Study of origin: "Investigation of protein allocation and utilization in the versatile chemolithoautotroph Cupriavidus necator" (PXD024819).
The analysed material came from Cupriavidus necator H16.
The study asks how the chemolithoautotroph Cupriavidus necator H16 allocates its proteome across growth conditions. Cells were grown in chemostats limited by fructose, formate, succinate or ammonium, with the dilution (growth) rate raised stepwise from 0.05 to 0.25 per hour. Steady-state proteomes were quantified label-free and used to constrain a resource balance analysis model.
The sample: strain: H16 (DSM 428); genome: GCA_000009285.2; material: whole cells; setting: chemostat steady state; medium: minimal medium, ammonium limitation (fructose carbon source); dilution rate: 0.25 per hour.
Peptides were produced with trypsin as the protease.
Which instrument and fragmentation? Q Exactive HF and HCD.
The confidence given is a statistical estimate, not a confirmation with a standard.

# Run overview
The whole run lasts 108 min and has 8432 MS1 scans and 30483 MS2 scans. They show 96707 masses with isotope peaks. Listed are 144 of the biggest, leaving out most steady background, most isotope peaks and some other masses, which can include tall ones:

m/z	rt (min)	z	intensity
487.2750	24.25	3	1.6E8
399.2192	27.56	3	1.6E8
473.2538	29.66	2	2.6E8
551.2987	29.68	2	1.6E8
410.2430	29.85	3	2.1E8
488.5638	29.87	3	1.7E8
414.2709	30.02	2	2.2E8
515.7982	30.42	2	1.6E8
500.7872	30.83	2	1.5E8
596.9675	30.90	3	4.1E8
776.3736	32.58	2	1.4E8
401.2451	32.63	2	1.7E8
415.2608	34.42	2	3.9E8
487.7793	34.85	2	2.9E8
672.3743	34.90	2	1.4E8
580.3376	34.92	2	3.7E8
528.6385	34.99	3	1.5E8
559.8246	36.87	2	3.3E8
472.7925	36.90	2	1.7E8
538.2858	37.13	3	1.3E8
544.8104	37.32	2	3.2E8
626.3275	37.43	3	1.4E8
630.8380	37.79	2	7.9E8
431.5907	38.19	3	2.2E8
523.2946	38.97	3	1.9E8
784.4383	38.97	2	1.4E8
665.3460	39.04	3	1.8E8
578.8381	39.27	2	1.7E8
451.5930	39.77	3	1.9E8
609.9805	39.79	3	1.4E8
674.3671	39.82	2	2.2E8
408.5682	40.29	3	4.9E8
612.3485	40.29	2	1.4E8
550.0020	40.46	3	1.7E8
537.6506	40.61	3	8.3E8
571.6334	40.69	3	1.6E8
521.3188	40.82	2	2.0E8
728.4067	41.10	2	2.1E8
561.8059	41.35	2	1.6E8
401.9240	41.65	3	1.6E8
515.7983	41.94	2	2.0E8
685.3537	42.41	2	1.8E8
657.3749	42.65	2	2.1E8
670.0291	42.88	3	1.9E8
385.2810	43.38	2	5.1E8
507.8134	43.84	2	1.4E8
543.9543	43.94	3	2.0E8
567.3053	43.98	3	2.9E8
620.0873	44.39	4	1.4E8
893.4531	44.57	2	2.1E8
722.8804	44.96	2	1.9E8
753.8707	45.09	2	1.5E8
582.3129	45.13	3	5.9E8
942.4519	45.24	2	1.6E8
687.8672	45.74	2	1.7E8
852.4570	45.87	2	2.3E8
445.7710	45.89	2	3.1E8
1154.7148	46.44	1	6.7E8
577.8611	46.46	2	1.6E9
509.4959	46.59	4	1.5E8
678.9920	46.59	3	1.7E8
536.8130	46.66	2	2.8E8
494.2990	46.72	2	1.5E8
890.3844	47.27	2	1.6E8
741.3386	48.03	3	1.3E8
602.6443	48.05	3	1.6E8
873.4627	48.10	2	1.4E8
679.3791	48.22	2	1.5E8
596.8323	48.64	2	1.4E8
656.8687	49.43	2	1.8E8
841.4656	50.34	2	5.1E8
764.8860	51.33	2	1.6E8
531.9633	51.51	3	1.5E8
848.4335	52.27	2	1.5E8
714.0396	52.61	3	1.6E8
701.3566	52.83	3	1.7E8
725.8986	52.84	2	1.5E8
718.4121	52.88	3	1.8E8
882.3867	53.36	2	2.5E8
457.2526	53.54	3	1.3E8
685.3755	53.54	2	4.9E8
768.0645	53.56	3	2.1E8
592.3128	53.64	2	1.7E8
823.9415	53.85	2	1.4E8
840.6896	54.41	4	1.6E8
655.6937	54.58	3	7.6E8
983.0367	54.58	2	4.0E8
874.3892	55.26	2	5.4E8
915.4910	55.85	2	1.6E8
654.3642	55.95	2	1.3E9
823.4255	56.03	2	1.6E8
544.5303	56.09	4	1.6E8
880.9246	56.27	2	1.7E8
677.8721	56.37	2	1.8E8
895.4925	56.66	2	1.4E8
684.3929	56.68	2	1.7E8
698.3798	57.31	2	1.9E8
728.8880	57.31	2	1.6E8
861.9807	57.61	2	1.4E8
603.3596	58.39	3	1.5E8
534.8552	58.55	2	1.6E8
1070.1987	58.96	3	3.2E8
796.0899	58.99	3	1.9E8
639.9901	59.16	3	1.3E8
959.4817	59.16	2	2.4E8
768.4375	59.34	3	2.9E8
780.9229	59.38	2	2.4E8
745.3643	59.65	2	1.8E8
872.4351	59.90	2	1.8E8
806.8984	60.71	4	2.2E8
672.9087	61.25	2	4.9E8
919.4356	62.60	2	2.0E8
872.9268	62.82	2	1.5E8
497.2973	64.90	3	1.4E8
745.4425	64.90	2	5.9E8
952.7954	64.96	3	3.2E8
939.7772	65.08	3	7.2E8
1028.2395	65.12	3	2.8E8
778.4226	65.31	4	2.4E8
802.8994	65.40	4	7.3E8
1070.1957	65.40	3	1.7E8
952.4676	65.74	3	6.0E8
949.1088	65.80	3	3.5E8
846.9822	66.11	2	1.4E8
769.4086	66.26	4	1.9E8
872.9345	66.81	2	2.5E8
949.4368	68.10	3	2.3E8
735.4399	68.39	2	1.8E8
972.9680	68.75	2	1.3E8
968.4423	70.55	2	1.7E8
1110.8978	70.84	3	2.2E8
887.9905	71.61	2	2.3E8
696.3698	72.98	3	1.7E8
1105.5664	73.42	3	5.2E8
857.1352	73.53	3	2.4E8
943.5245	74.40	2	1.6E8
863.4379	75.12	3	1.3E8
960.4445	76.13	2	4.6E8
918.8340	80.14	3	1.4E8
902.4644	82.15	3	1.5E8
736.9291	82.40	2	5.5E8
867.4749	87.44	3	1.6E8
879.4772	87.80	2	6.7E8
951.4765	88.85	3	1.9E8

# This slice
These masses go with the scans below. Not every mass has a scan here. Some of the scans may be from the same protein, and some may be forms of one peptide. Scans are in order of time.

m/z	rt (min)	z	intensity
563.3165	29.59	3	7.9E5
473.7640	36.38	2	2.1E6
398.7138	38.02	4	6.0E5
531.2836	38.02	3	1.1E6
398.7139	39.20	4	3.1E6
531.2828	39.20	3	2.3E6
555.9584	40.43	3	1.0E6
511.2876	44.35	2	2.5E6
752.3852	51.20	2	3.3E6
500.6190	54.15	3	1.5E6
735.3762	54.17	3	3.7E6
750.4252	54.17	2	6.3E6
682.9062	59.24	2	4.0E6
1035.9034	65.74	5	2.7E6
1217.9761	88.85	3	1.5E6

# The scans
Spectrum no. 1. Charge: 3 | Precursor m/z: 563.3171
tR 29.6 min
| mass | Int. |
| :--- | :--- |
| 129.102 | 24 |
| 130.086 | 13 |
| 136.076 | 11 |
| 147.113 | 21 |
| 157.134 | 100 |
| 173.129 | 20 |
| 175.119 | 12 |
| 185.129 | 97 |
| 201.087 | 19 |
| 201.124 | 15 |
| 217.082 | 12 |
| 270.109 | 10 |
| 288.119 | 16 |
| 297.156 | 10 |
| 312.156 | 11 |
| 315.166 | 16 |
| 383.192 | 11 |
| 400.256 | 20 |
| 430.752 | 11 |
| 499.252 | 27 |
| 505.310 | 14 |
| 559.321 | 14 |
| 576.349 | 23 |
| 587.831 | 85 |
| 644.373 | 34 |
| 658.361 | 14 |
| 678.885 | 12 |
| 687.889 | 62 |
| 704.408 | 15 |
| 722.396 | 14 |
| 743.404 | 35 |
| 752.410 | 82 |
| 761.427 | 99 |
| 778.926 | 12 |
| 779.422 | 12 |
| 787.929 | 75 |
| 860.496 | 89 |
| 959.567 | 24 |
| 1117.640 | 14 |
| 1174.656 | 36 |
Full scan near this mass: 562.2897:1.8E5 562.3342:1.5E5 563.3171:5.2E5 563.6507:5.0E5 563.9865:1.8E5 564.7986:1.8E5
Annotated peaks:
- 147.113: y1 +K
- 505.310: y4 +TTR
- 576.349: y5 +A
- 704.408: y6 +Q
- 761.427: y7 +G
- 860.496: y8 +V
- 430.752: y8(2+)
- 959.567: y9 +V
- 1117.640: y11 +GT
- 559.321: y11(2+)
- 1174.656: y12 +G
- 587.831: y12(2+)
- 644.373: y13(2+) +L
- 687.889: y14(2+) +S
- 752.410: y15(2+) +E
- 787.929: y16(2+) +A
- 185.129: b2 +IA
- 129.102: y1-H2O
- 130.086: y1-NH3
- 678.885: y14-H2O(2+)
- 778.926: y16-H2O(2+)
- 779.422: y16-NH3(2+)
- 383.192: b4-H2O
- 157.134: a2
- 173.129: SL-CO internal
- 201.087: AE internal
- 201.124: SL internal
- 217.082: ES internal
- 270.109: AES-H2O internal
- 288.119: AES internal
- 315.166: SLGG internal
Proposed sequence: IAESLGGTVVGQATTRK (confidence 0.99)
Source protein: N-acetyltransferase (E6A55_31275, A0AAF1D4K6)

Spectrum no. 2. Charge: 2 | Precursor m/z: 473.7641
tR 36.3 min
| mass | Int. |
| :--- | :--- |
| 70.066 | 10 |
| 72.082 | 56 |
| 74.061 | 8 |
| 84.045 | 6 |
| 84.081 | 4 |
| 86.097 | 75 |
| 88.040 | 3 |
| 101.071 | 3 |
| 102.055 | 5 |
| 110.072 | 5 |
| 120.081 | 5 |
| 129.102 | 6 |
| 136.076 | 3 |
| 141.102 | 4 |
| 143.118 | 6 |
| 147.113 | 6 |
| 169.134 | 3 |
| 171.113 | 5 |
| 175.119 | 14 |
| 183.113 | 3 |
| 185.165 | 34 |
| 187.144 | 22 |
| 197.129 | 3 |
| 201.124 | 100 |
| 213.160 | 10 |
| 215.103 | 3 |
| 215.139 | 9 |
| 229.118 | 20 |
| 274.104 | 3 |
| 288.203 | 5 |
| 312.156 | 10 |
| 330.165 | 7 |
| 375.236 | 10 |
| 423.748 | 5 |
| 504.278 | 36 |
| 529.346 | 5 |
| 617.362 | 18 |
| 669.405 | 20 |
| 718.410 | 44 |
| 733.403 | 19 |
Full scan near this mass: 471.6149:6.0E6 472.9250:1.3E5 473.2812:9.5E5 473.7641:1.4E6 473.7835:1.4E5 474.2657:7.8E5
Annotated peaks:
- 175.119: y1 +R
- 375.236: y3 +VT
- 504.278: y4 +E
- 617.362: y5 +I
- 718.410: y6 +T
- 229.118: b2 +DI
- 330.165: b3 +T
- 312.156: b3-H2O
- 88.040: a1
- 201.124: a2
- 187.144: IT-CO internal
- 197.129: IT-H2O internal
- 215.139: IT internal
- 72.082: Imm-V
- 74.061: Imm-T
- 84.045: Imm-E-H2O
- 86.097: Imm-L/I
- 102.055: Imm-E
Proposed sequence: DITIEVTR (confidence 0.99)
Source protein: Chromosomal replication initiator protein DnaA (dnaA, Q0KFR8)

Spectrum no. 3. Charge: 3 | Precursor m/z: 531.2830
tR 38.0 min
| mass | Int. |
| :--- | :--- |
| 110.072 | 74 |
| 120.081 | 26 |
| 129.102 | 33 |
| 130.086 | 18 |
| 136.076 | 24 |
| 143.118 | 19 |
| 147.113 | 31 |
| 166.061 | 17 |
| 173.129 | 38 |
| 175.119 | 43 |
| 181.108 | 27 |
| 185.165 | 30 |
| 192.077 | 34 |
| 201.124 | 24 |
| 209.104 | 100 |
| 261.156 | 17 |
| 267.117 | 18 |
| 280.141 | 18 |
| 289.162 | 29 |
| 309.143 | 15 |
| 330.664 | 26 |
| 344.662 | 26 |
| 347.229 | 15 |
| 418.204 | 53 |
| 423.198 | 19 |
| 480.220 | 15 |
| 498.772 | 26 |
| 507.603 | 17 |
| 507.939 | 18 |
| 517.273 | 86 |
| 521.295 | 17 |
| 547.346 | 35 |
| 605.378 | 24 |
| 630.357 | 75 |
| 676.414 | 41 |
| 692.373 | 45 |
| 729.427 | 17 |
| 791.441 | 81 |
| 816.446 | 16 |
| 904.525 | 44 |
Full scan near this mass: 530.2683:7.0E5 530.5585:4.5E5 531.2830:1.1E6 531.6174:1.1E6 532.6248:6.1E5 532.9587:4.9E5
Annotated peaks:
- 175.119: y1 +R
- 605.378: y5
- 676.414: y6 +A
- 791.441: y7 +D
- 904.525: y8 +L
- 521.295: y9(2+) +H
- 692.373: y13(2+)
- 507.603: y14(3+) +H
- 209.104: b2 +AH
- 280.141: b3 +A
- 344.662: b7(2+)
- 181.108: a2
- 423.198: HAVN(+0.98) internal
- 110.072: Imm-H
- 120.081: Imm-F
- 507.939: y14(3+) M+1
Proposed sequence: AHAVN(+0.98)GHLDAGFLLR (confidence 0.95)
Source protein: DUF1688 family protein (H16_B1596, Q0K0U3)

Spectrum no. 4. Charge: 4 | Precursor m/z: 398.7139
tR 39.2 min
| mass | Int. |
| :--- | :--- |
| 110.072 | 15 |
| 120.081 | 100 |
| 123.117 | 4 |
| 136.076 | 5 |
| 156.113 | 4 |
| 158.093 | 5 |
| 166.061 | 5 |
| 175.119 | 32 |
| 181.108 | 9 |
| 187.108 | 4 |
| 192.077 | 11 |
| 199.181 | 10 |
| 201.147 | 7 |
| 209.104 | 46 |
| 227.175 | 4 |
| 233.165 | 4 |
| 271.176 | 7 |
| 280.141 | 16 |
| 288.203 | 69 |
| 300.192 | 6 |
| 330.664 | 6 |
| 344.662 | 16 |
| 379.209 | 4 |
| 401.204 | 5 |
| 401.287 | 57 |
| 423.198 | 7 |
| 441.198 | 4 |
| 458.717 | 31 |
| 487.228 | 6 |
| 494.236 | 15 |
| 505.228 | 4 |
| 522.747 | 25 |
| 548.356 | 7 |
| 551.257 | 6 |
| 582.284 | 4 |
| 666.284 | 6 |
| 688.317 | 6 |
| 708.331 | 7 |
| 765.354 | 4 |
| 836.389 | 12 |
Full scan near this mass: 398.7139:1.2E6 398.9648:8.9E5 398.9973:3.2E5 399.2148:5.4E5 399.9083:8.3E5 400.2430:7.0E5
Same neutral mass as scan 3, in a different charge state. Recurring here: that scan's b2, b3, b7(2+) and y1.
Annotated peaks:
- 175.119: y1 +R
- 288.203: y2 +L
- 401.287: y3 +L
- 201.147: y3(2+)
- 548.356: y4 +F
- 209.104: b2 +AH
- 280.141: b3 +A
- 379.209: b4 +V
- 494.236: b5 +N(+0.98)
- 551.257: b6 +G
- 688.317: b7 +H
- 344.662: b7(2+)
- 401.204: b8(2+) +L
- 458.717: b9(2+) +D
- 522.747: b11(2+) +AG
- 158.093: y1-NH3
- 271.176: y2-NH3
- 181.108: a2
- 199.181: LL-CO internal
- 227.175: LL internal
- 423.198: HAVN(+0.98) internal
- 110.072: Imm-H
- 120.081: Imm-F
Proposed sequence: AHAVN(+0.98)GHLDAGFLLR (confidence 0.95)
Source protein: DUF1688 family protein (H16_B1596, Q0K0U3)

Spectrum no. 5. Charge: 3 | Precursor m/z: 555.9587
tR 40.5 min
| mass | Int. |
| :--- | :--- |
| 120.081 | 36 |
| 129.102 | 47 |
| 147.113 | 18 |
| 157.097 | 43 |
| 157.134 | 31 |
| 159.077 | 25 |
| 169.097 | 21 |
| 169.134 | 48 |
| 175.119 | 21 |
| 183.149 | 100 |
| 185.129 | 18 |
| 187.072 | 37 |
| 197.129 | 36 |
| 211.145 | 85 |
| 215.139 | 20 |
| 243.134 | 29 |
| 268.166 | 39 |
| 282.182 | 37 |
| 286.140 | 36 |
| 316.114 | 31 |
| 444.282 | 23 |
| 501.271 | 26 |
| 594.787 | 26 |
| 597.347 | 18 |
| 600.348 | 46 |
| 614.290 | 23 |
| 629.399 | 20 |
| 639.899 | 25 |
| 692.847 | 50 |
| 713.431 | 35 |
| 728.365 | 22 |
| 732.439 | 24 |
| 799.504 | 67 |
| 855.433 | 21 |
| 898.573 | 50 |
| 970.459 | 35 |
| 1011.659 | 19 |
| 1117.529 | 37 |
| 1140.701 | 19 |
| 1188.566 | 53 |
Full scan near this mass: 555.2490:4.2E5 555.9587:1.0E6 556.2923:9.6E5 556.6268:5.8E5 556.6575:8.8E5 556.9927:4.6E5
Annotated peaks:
- 175.119: y1 +R
- 597.347: y5
- 855.433: y7 +EE
- 970.459: y8 +D
- 1117.529: y9 +F
- 1188.566: y10 +A
- 594.787: y10(2+)
- 692.847: y12(2+) +PV
- 728.365: y13(2+) +A
- 211.145: b2 +PL
- 282.182: b3 +A
- 183.149: a2
- 268.166: APV internal
- 120.081: Imm-F
Proposed sequence: PLAPVAFDEETHALR (confidence 0.99)
Source protein: Chromosomal replication initiator protein DnaA (dnaA, Q0KFR8)

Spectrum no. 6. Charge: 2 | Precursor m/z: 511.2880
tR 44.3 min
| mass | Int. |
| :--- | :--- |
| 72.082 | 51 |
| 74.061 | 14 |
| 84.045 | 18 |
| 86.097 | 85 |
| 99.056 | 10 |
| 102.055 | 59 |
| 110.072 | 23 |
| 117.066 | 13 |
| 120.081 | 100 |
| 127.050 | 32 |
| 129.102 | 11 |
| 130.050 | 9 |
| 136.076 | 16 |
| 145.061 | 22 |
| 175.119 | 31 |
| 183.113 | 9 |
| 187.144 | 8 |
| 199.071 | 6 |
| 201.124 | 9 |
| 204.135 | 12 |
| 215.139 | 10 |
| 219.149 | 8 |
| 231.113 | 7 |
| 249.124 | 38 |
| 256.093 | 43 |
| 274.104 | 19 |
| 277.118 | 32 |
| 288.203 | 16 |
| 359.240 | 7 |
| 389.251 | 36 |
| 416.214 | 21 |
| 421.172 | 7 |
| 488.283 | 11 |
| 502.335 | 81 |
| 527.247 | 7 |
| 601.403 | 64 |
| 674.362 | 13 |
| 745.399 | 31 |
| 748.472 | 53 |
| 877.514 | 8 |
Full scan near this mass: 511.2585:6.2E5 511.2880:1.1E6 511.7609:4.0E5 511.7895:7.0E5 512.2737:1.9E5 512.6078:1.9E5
Annotated peaks:
- 175.119: y1 +R
- 288.203: y2 +I
- 389.251: y3 +T
- 502.335: y4 +L
- 601.403: y5 +V
- 748.472: y6 +F
- 877.514: y7 +E
- 145.061: b2 +GS
- 274.104: b3 +E
- 421.172: b4 +F
- 127.050: b2-H2O
- 256.093: b3-H2O
- 117.066: a2
- 187.144: LT-CO internal
- 215.139: LT internal
- 72.082: Imm-V
- 74.061: Imm-T
- 84.045: Imm-E-H2O
- 86.097: Imm-L/I
- 102.055: Imm-E
- 120.081: Imm-F
Proposed sequence: GSEFVLTIR (confidence 0.99)
Source protein: N-acetyltransferase (E6A55_31275, A0AAF1D4K6)
Likely also present: FEAWEALR/2 at m/z 511.26, with b2 277.118, y3 359.240, y4 488.283, y5 674.362, y6 745.399

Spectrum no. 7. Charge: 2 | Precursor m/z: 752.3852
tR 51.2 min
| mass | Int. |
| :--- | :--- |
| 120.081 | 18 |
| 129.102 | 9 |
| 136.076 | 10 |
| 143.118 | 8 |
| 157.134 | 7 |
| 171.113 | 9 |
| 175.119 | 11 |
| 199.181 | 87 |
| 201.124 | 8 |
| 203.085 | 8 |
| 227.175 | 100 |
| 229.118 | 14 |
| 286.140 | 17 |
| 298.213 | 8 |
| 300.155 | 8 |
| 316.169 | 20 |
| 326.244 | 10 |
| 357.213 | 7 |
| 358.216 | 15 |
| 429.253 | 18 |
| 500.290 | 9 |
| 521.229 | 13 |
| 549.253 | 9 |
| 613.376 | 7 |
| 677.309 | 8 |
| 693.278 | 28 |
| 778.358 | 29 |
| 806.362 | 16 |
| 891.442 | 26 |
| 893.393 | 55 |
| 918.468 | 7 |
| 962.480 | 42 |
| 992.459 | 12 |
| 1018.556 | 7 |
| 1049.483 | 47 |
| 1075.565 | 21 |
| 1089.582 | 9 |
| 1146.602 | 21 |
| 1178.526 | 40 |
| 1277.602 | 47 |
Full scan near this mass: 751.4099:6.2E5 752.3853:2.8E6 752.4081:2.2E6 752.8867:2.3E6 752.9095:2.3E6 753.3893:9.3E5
Annotated peaks:
- 175.119: y1 +R
- 521.229: y3 +C(+57.02)W
- 693.278: y5 +GD
- 806.362: y6 +L
- 893.393: y7 +S
- 992.459: y8 +V
- 1049.483: y9 +G
- 1178.526: y10 +E
- 1277.602: y11 +V
- 227.175: b2 +II
- 326.244: b3 +V
- 199.181: a2
- 143.118: LG-CO internal
- 171.113: LG internal
- 201.124: SL internal
- 229.118: VE internal
- 286.140: VEG internal
- 357.213: GVSL internal
Proposed sequence: IIVEGVSLGDC(+57.02)WR (confidence 0.99)
Source protein: DUF1688 family protein (H16_B1596, Q0K0U3)

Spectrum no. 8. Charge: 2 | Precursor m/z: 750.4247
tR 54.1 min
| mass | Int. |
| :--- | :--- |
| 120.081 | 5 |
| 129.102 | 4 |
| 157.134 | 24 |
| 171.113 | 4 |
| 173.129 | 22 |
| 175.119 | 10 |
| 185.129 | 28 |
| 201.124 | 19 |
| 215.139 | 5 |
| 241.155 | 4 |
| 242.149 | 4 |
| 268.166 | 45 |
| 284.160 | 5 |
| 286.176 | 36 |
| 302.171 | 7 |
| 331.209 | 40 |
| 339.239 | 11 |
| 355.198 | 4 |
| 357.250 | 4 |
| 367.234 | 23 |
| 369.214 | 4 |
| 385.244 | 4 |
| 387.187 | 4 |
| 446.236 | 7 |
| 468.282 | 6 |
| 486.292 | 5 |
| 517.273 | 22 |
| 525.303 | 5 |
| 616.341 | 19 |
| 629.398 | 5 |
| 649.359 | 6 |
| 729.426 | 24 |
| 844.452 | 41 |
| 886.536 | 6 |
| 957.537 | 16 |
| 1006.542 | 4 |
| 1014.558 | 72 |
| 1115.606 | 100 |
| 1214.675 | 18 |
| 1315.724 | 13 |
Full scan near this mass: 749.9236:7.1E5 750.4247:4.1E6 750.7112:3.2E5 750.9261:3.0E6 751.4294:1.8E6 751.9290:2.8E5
Annotated peaks:
- 175.119: y1 +R
- 331.209: y3 +GV
- 446.236: y4 +D
- 517.273: y5 +A
- 616.341: y6 +V
- 729.426: y7 +L
- 844.452: y8 +D
- 957.537: y9 +L
- 1014.558: y10 +G
- 1115.606: y11 +T
- 1214.675: y12 +V
- 1315.724: y13 +T
- 185.129: b2 +AL
- 286.176: b3 +T
- 385.244: b4 +V
- 486.292: b5 +T
- 649.359: y13-H2O(2+)
- 268.166: b3-H2O
- 367.234: b4-H2O
- 468.282: b5-H2O
- 525.303: b6-H2O
- 157.134: a2
- 357.250: a4
- 171.113: GL internal
- 173.129: TV-CO internal
- 201.124: TV internal
- 215.139: LT internal
- 284.160: TVT-H2O internal
- 302.171: TVT internal
- 387.187: TGLD internal
Proposed sequence: ALTVTGLDLVADGVR (confidence 0.99)
Source protein: DUF1688 family protein (H16_B1596, Q0K0U3)

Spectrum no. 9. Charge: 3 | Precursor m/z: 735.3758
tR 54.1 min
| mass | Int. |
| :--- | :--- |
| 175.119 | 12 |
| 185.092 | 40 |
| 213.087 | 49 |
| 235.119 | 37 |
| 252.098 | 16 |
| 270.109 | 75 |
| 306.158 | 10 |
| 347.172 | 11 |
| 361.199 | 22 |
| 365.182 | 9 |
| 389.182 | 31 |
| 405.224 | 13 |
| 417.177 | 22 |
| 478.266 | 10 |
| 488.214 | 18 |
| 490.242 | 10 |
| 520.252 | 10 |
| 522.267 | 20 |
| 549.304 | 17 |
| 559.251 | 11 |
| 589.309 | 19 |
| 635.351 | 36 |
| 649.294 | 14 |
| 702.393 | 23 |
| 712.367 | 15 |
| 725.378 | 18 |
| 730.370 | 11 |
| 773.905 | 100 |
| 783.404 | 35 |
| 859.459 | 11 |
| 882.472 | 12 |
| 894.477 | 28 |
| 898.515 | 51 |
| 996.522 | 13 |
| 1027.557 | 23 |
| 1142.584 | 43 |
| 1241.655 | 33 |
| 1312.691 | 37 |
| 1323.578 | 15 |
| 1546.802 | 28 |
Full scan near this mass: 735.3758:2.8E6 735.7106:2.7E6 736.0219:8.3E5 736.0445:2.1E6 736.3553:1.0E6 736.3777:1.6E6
Annotated peaks:
- 175.119: y1 +R
- 361.199: y2 +W
- 490.242: y3 +E
- 589.309: y4 +V
- 702.393: y5 +I
- 898.515: y7 +PV
- 1027.557: y8 +E
- 1142.584: y9 +D
- 1241.655: y10 +V
- 1312.691: y11 +A
- 725.378: y12(2+) +H
- 1546.802: y13 +P
- 773.905: y13(2+)
- 894.477: y16(2+) +AAV
- 996.522: y18(2+) +GF
- 213.087: b2 +DP
- 270.109: b3 +G
- 417.177: b4 +F
- 488.214: b5 +A
- 559.251: b6 +A
- 252.098: b3-H2O
- 185.092: a2
- 389.182: a4
- 235.119: PH internal
- 306.158: PHA internal
- 347.172: GFAA internal
- 405.224: AVPH internal
- 520.252: PHAVD internal
- 649.294: PHAVDE internal
Proposed sequence: DPGFAAVPHAVDEPVIVEWR (confidence 0.99)
Source protein: DUF1688 family protein (H16_B1596, Q0K0U3)

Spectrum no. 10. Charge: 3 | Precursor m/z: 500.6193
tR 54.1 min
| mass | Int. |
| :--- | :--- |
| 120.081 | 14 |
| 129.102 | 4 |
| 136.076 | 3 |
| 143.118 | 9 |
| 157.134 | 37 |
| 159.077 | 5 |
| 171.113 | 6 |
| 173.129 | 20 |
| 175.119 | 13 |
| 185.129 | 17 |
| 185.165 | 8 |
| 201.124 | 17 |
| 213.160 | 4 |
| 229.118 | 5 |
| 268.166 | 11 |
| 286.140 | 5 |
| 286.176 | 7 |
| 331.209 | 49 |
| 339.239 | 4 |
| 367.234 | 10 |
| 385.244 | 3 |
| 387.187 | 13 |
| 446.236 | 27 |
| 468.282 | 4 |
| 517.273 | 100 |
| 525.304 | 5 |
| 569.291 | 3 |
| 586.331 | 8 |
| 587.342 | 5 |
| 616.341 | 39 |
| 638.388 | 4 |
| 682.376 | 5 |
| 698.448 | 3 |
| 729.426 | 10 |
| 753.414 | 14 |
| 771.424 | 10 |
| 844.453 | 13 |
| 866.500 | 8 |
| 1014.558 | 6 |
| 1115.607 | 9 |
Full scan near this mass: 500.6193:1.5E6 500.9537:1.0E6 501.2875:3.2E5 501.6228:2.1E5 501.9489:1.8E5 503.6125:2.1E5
The same neutral mass as scan 8, in a different charge state and at about the same time. Shared peaks include that scan's y3, y4, y5, y6, y7, y8, y10 and y11.
Annotated peaks:
- 175.119: y1 +R
- 331.209: y3 +GV
- 446.236: y4 +D
- 517.273: y5 +A
- 616.341: y6 +V
- 729.426: y7 +L
- 844.453: y8 +D
- 1014.558: y10 +GL
- 1115.607: y11 +T
- 185.129: b2 +AL
- 286.176: b3 +T
- 385.244: b4 +V
- 771.424: b8
- 268.166: b3-H2O
- 367.234: b4-H2O
- 468.282: b5-H2O
- 525.304: b6-H2O
- 638.388: b7-H2O
- 753.414: b8-H2O
- 866.500: b9-H2O
- 157.134: a2
- 143.118: GL-CO internal
- 159.077: TG internal
- 171.113: GL internal
- 173.129: TV-CO internal
- 185.165: LV-CO internal
- 201.124: TV internal
- 213.160: LV internal
- 229.118: LD internal
- 286.140: GLD internal
- 387.187: TGLD internal
Proposed sequence: ALTVTGLDLVADGVR (confidence 0.99)
Source protein: DUF1688 family protein (H16_B1596, Q0K0U3)

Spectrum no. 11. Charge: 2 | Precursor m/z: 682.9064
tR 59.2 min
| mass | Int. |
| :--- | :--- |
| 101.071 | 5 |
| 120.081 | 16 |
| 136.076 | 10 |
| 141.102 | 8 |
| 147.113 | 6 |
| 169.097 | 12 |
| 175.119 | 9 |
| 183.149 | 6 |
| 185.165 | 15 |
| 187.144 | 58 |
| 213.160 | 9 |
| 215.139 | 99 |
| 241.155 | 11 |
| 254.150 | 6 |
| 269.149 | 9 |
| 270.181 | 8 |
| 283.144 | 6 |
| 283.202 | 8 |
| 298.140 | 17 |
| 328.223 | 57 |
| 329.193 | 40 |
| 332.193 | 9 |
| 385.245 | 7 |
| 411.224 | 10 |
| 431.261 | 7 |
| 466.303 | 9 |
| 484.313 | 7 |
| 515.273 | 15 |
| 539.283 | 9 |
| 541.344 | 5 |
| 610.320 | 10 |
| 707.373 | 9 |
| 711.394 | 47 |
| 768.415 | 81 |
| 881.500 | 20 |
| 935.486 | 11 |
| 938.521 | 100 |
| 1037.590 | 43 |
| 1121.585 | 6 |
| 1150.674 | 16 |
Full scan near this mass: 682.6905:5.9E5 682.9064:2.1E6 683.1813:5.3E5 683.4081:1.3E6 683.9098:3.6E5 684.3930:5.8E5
Annotated peaks:
- 175.119: y1 +R
- 329.193: y3 +PG
- 515.273: y4 +W
- 711.394: y6 +PV
- 768.415: y7 +G
- 881.500: y8 +L
- 938.521: y9 +G
- 1037.590: y10 +V
- 1150.674: y11 +L
- 215.139: b2 +TL
- 328.223: b3 +L
- 484.313: b5 +VG
- 466.303: b5-H2O
- 187.144: a2
- 185.165: LV-CO internal
- 213.160: LV internal
- 254.150: GPV internal
- 270.181: LVG internal
Proposed sequence: TLLVGLGPVWPGR (confidence 0.99)
Source protein: DUF1688 family protein (H16_B1596, Q0K0U3)

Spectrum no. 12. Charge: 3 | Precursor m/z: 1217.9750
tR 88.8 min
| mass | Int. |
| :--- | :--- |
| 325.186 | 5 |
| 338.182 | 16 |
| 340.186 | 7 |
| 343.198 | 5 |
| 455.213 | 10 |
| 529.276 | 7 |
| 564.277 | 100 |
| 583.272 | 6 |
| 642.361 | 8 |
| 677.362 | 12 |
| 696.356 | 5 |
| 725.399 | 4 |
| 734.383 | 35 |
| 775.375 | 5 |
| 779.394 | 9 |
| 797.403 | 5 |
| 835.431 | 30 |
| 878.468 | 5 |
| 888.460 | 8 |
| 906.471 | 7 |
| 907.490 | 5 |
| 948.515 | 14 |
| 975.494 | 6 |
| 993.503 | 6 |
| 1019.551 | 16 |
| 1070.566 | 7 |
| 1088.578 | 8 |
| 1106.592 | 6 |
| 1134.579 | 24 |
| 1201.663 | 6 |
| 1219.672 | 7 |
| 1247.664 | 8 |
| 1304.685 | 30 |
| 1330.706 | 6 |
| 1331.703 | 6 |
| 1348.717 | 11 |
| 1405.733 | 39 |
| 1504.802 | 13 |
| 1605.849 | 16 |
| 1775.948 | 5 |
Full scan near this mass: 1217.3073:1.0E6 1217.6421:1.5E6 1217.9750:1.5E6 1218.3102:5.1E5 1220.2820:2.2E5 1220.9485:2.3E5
Annotated peaks:
- 338.182: y2 +YR
- 564.277: y4 +PE
- 677.362: y5 +L
- 734.383: y6 +G
- 835.431: y7 +T
- 948.515: y8 +L
- 1019.551: y9 +A
- 1134.579: y10 +D
- 1247.664: y11 +L
- 1304.685: y12 +G
- 1405.733: y13 +T
- 1504.802: y14 +V
- 1605.849: y15 +T
- 1775.948: y17 +GL
- 343.198: b3 +LTQ
- 529.276: b4 +W
- 642.361: b5 +L
- 906.471: b7 +TY
- 993.503: b8 +S
- 1106.592: b9 +L
- 1219.672: b10 +L
- 1348.717: b11 +E
- 325.186: b3-H2O
- 725.399: b6-H2O
- 888.460: b7-H2O
- 975.494: b8-H2O
- 1088.578: b9-H2O
- 1201.663: b10-H2O
- 1330.706: b11-H2O
- 340.186: LEP internal
- 455.213: PLED internal
- 583.272: PLEDAG internal
- 1331.703: b11-H2O M+1
Proposed sequence: LTQWLTYSLLEPLEDAGLTVTGLDALTGLPEYR at M+3 (confidence 0.99)
Source protein: DUF1688 family protein (H16_B1596, Q0K0U3)

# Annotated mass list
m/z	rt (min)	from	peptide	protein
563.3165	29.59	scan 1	IAESLGGTVVGQATTRK	N-acetyltransferase (A0AAF1D4K6)
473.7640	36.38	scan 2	DITIEVTR	dnaA
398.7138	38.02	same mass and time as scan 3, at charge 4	AHAVN(+0.98)GHLDAGFLLR	DUF1688 family protein (Q0K0U3)
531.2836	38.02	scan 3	AHAVN(+0.98)GHLDAGFLLR	DUF1688 family protein (Q0K0U3)
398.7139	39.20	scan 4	AHAVN(+0.98)GHLDAGFLLR	DUF1688 family protein (Q0K0U3)
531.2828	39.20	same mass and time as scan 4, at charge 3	AHAVN(+0.98)GHLDAGFLLR	DUF1688 family protein (Q0K0U3)
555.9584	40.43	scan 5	PLAPVAFDEETHALR	dnaA
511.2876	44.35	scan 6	GSEFVLTIR	N-acetyltransferase (A0AAF1D4K6)
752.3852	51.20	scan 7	IIVEGVSLGDC(+57.02)WR	DUF1688 family protein (Q0K0U3)
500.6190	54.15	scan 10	ALTVTGLDLVADGVR	DUF1688 family protein (Q0K0U3)
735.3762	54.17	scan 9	DPGFAAVPHAVDEPVIVEWR	DUF1688 family protein (Q0K0U3)
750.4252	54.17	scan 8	ALTVTGLDLVADGVR	DUF1688 family protein (Q0K0U3)
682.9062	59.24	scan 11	TLLVGLGPVWPGR	DUF1688 family protein (Q0K0U3)
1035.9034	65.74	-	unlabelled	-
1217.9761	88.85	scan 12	LTQWLTYSLLEPLEDAGLTVTGLDALTGLPEYR at M+3	DUF1688 family protein (Q0K0U3)

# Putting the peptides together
- Scans 1 and 6: 2 peptides of N-acetyltransferase (E6A55_31275, A0AAF1D4K6). These scans cover residues 70-78 and 149-165 of its 177 residues.
- Scans 2 and 5: 2 peptides of Chromosomal replication initiator protein DnaA (dnaA, Q0KFR8). These scans cover residues 27-41 and 474-481 of its 588 residues.
- Scans 3, 4, 7, 8, 9, 10, 11 and 12: 6 peptides of DUF1688 family protein (H16_B1596, Q0K0U3). These scans cover residues 257-297, 311-343 and 358-392 of its 440 residues.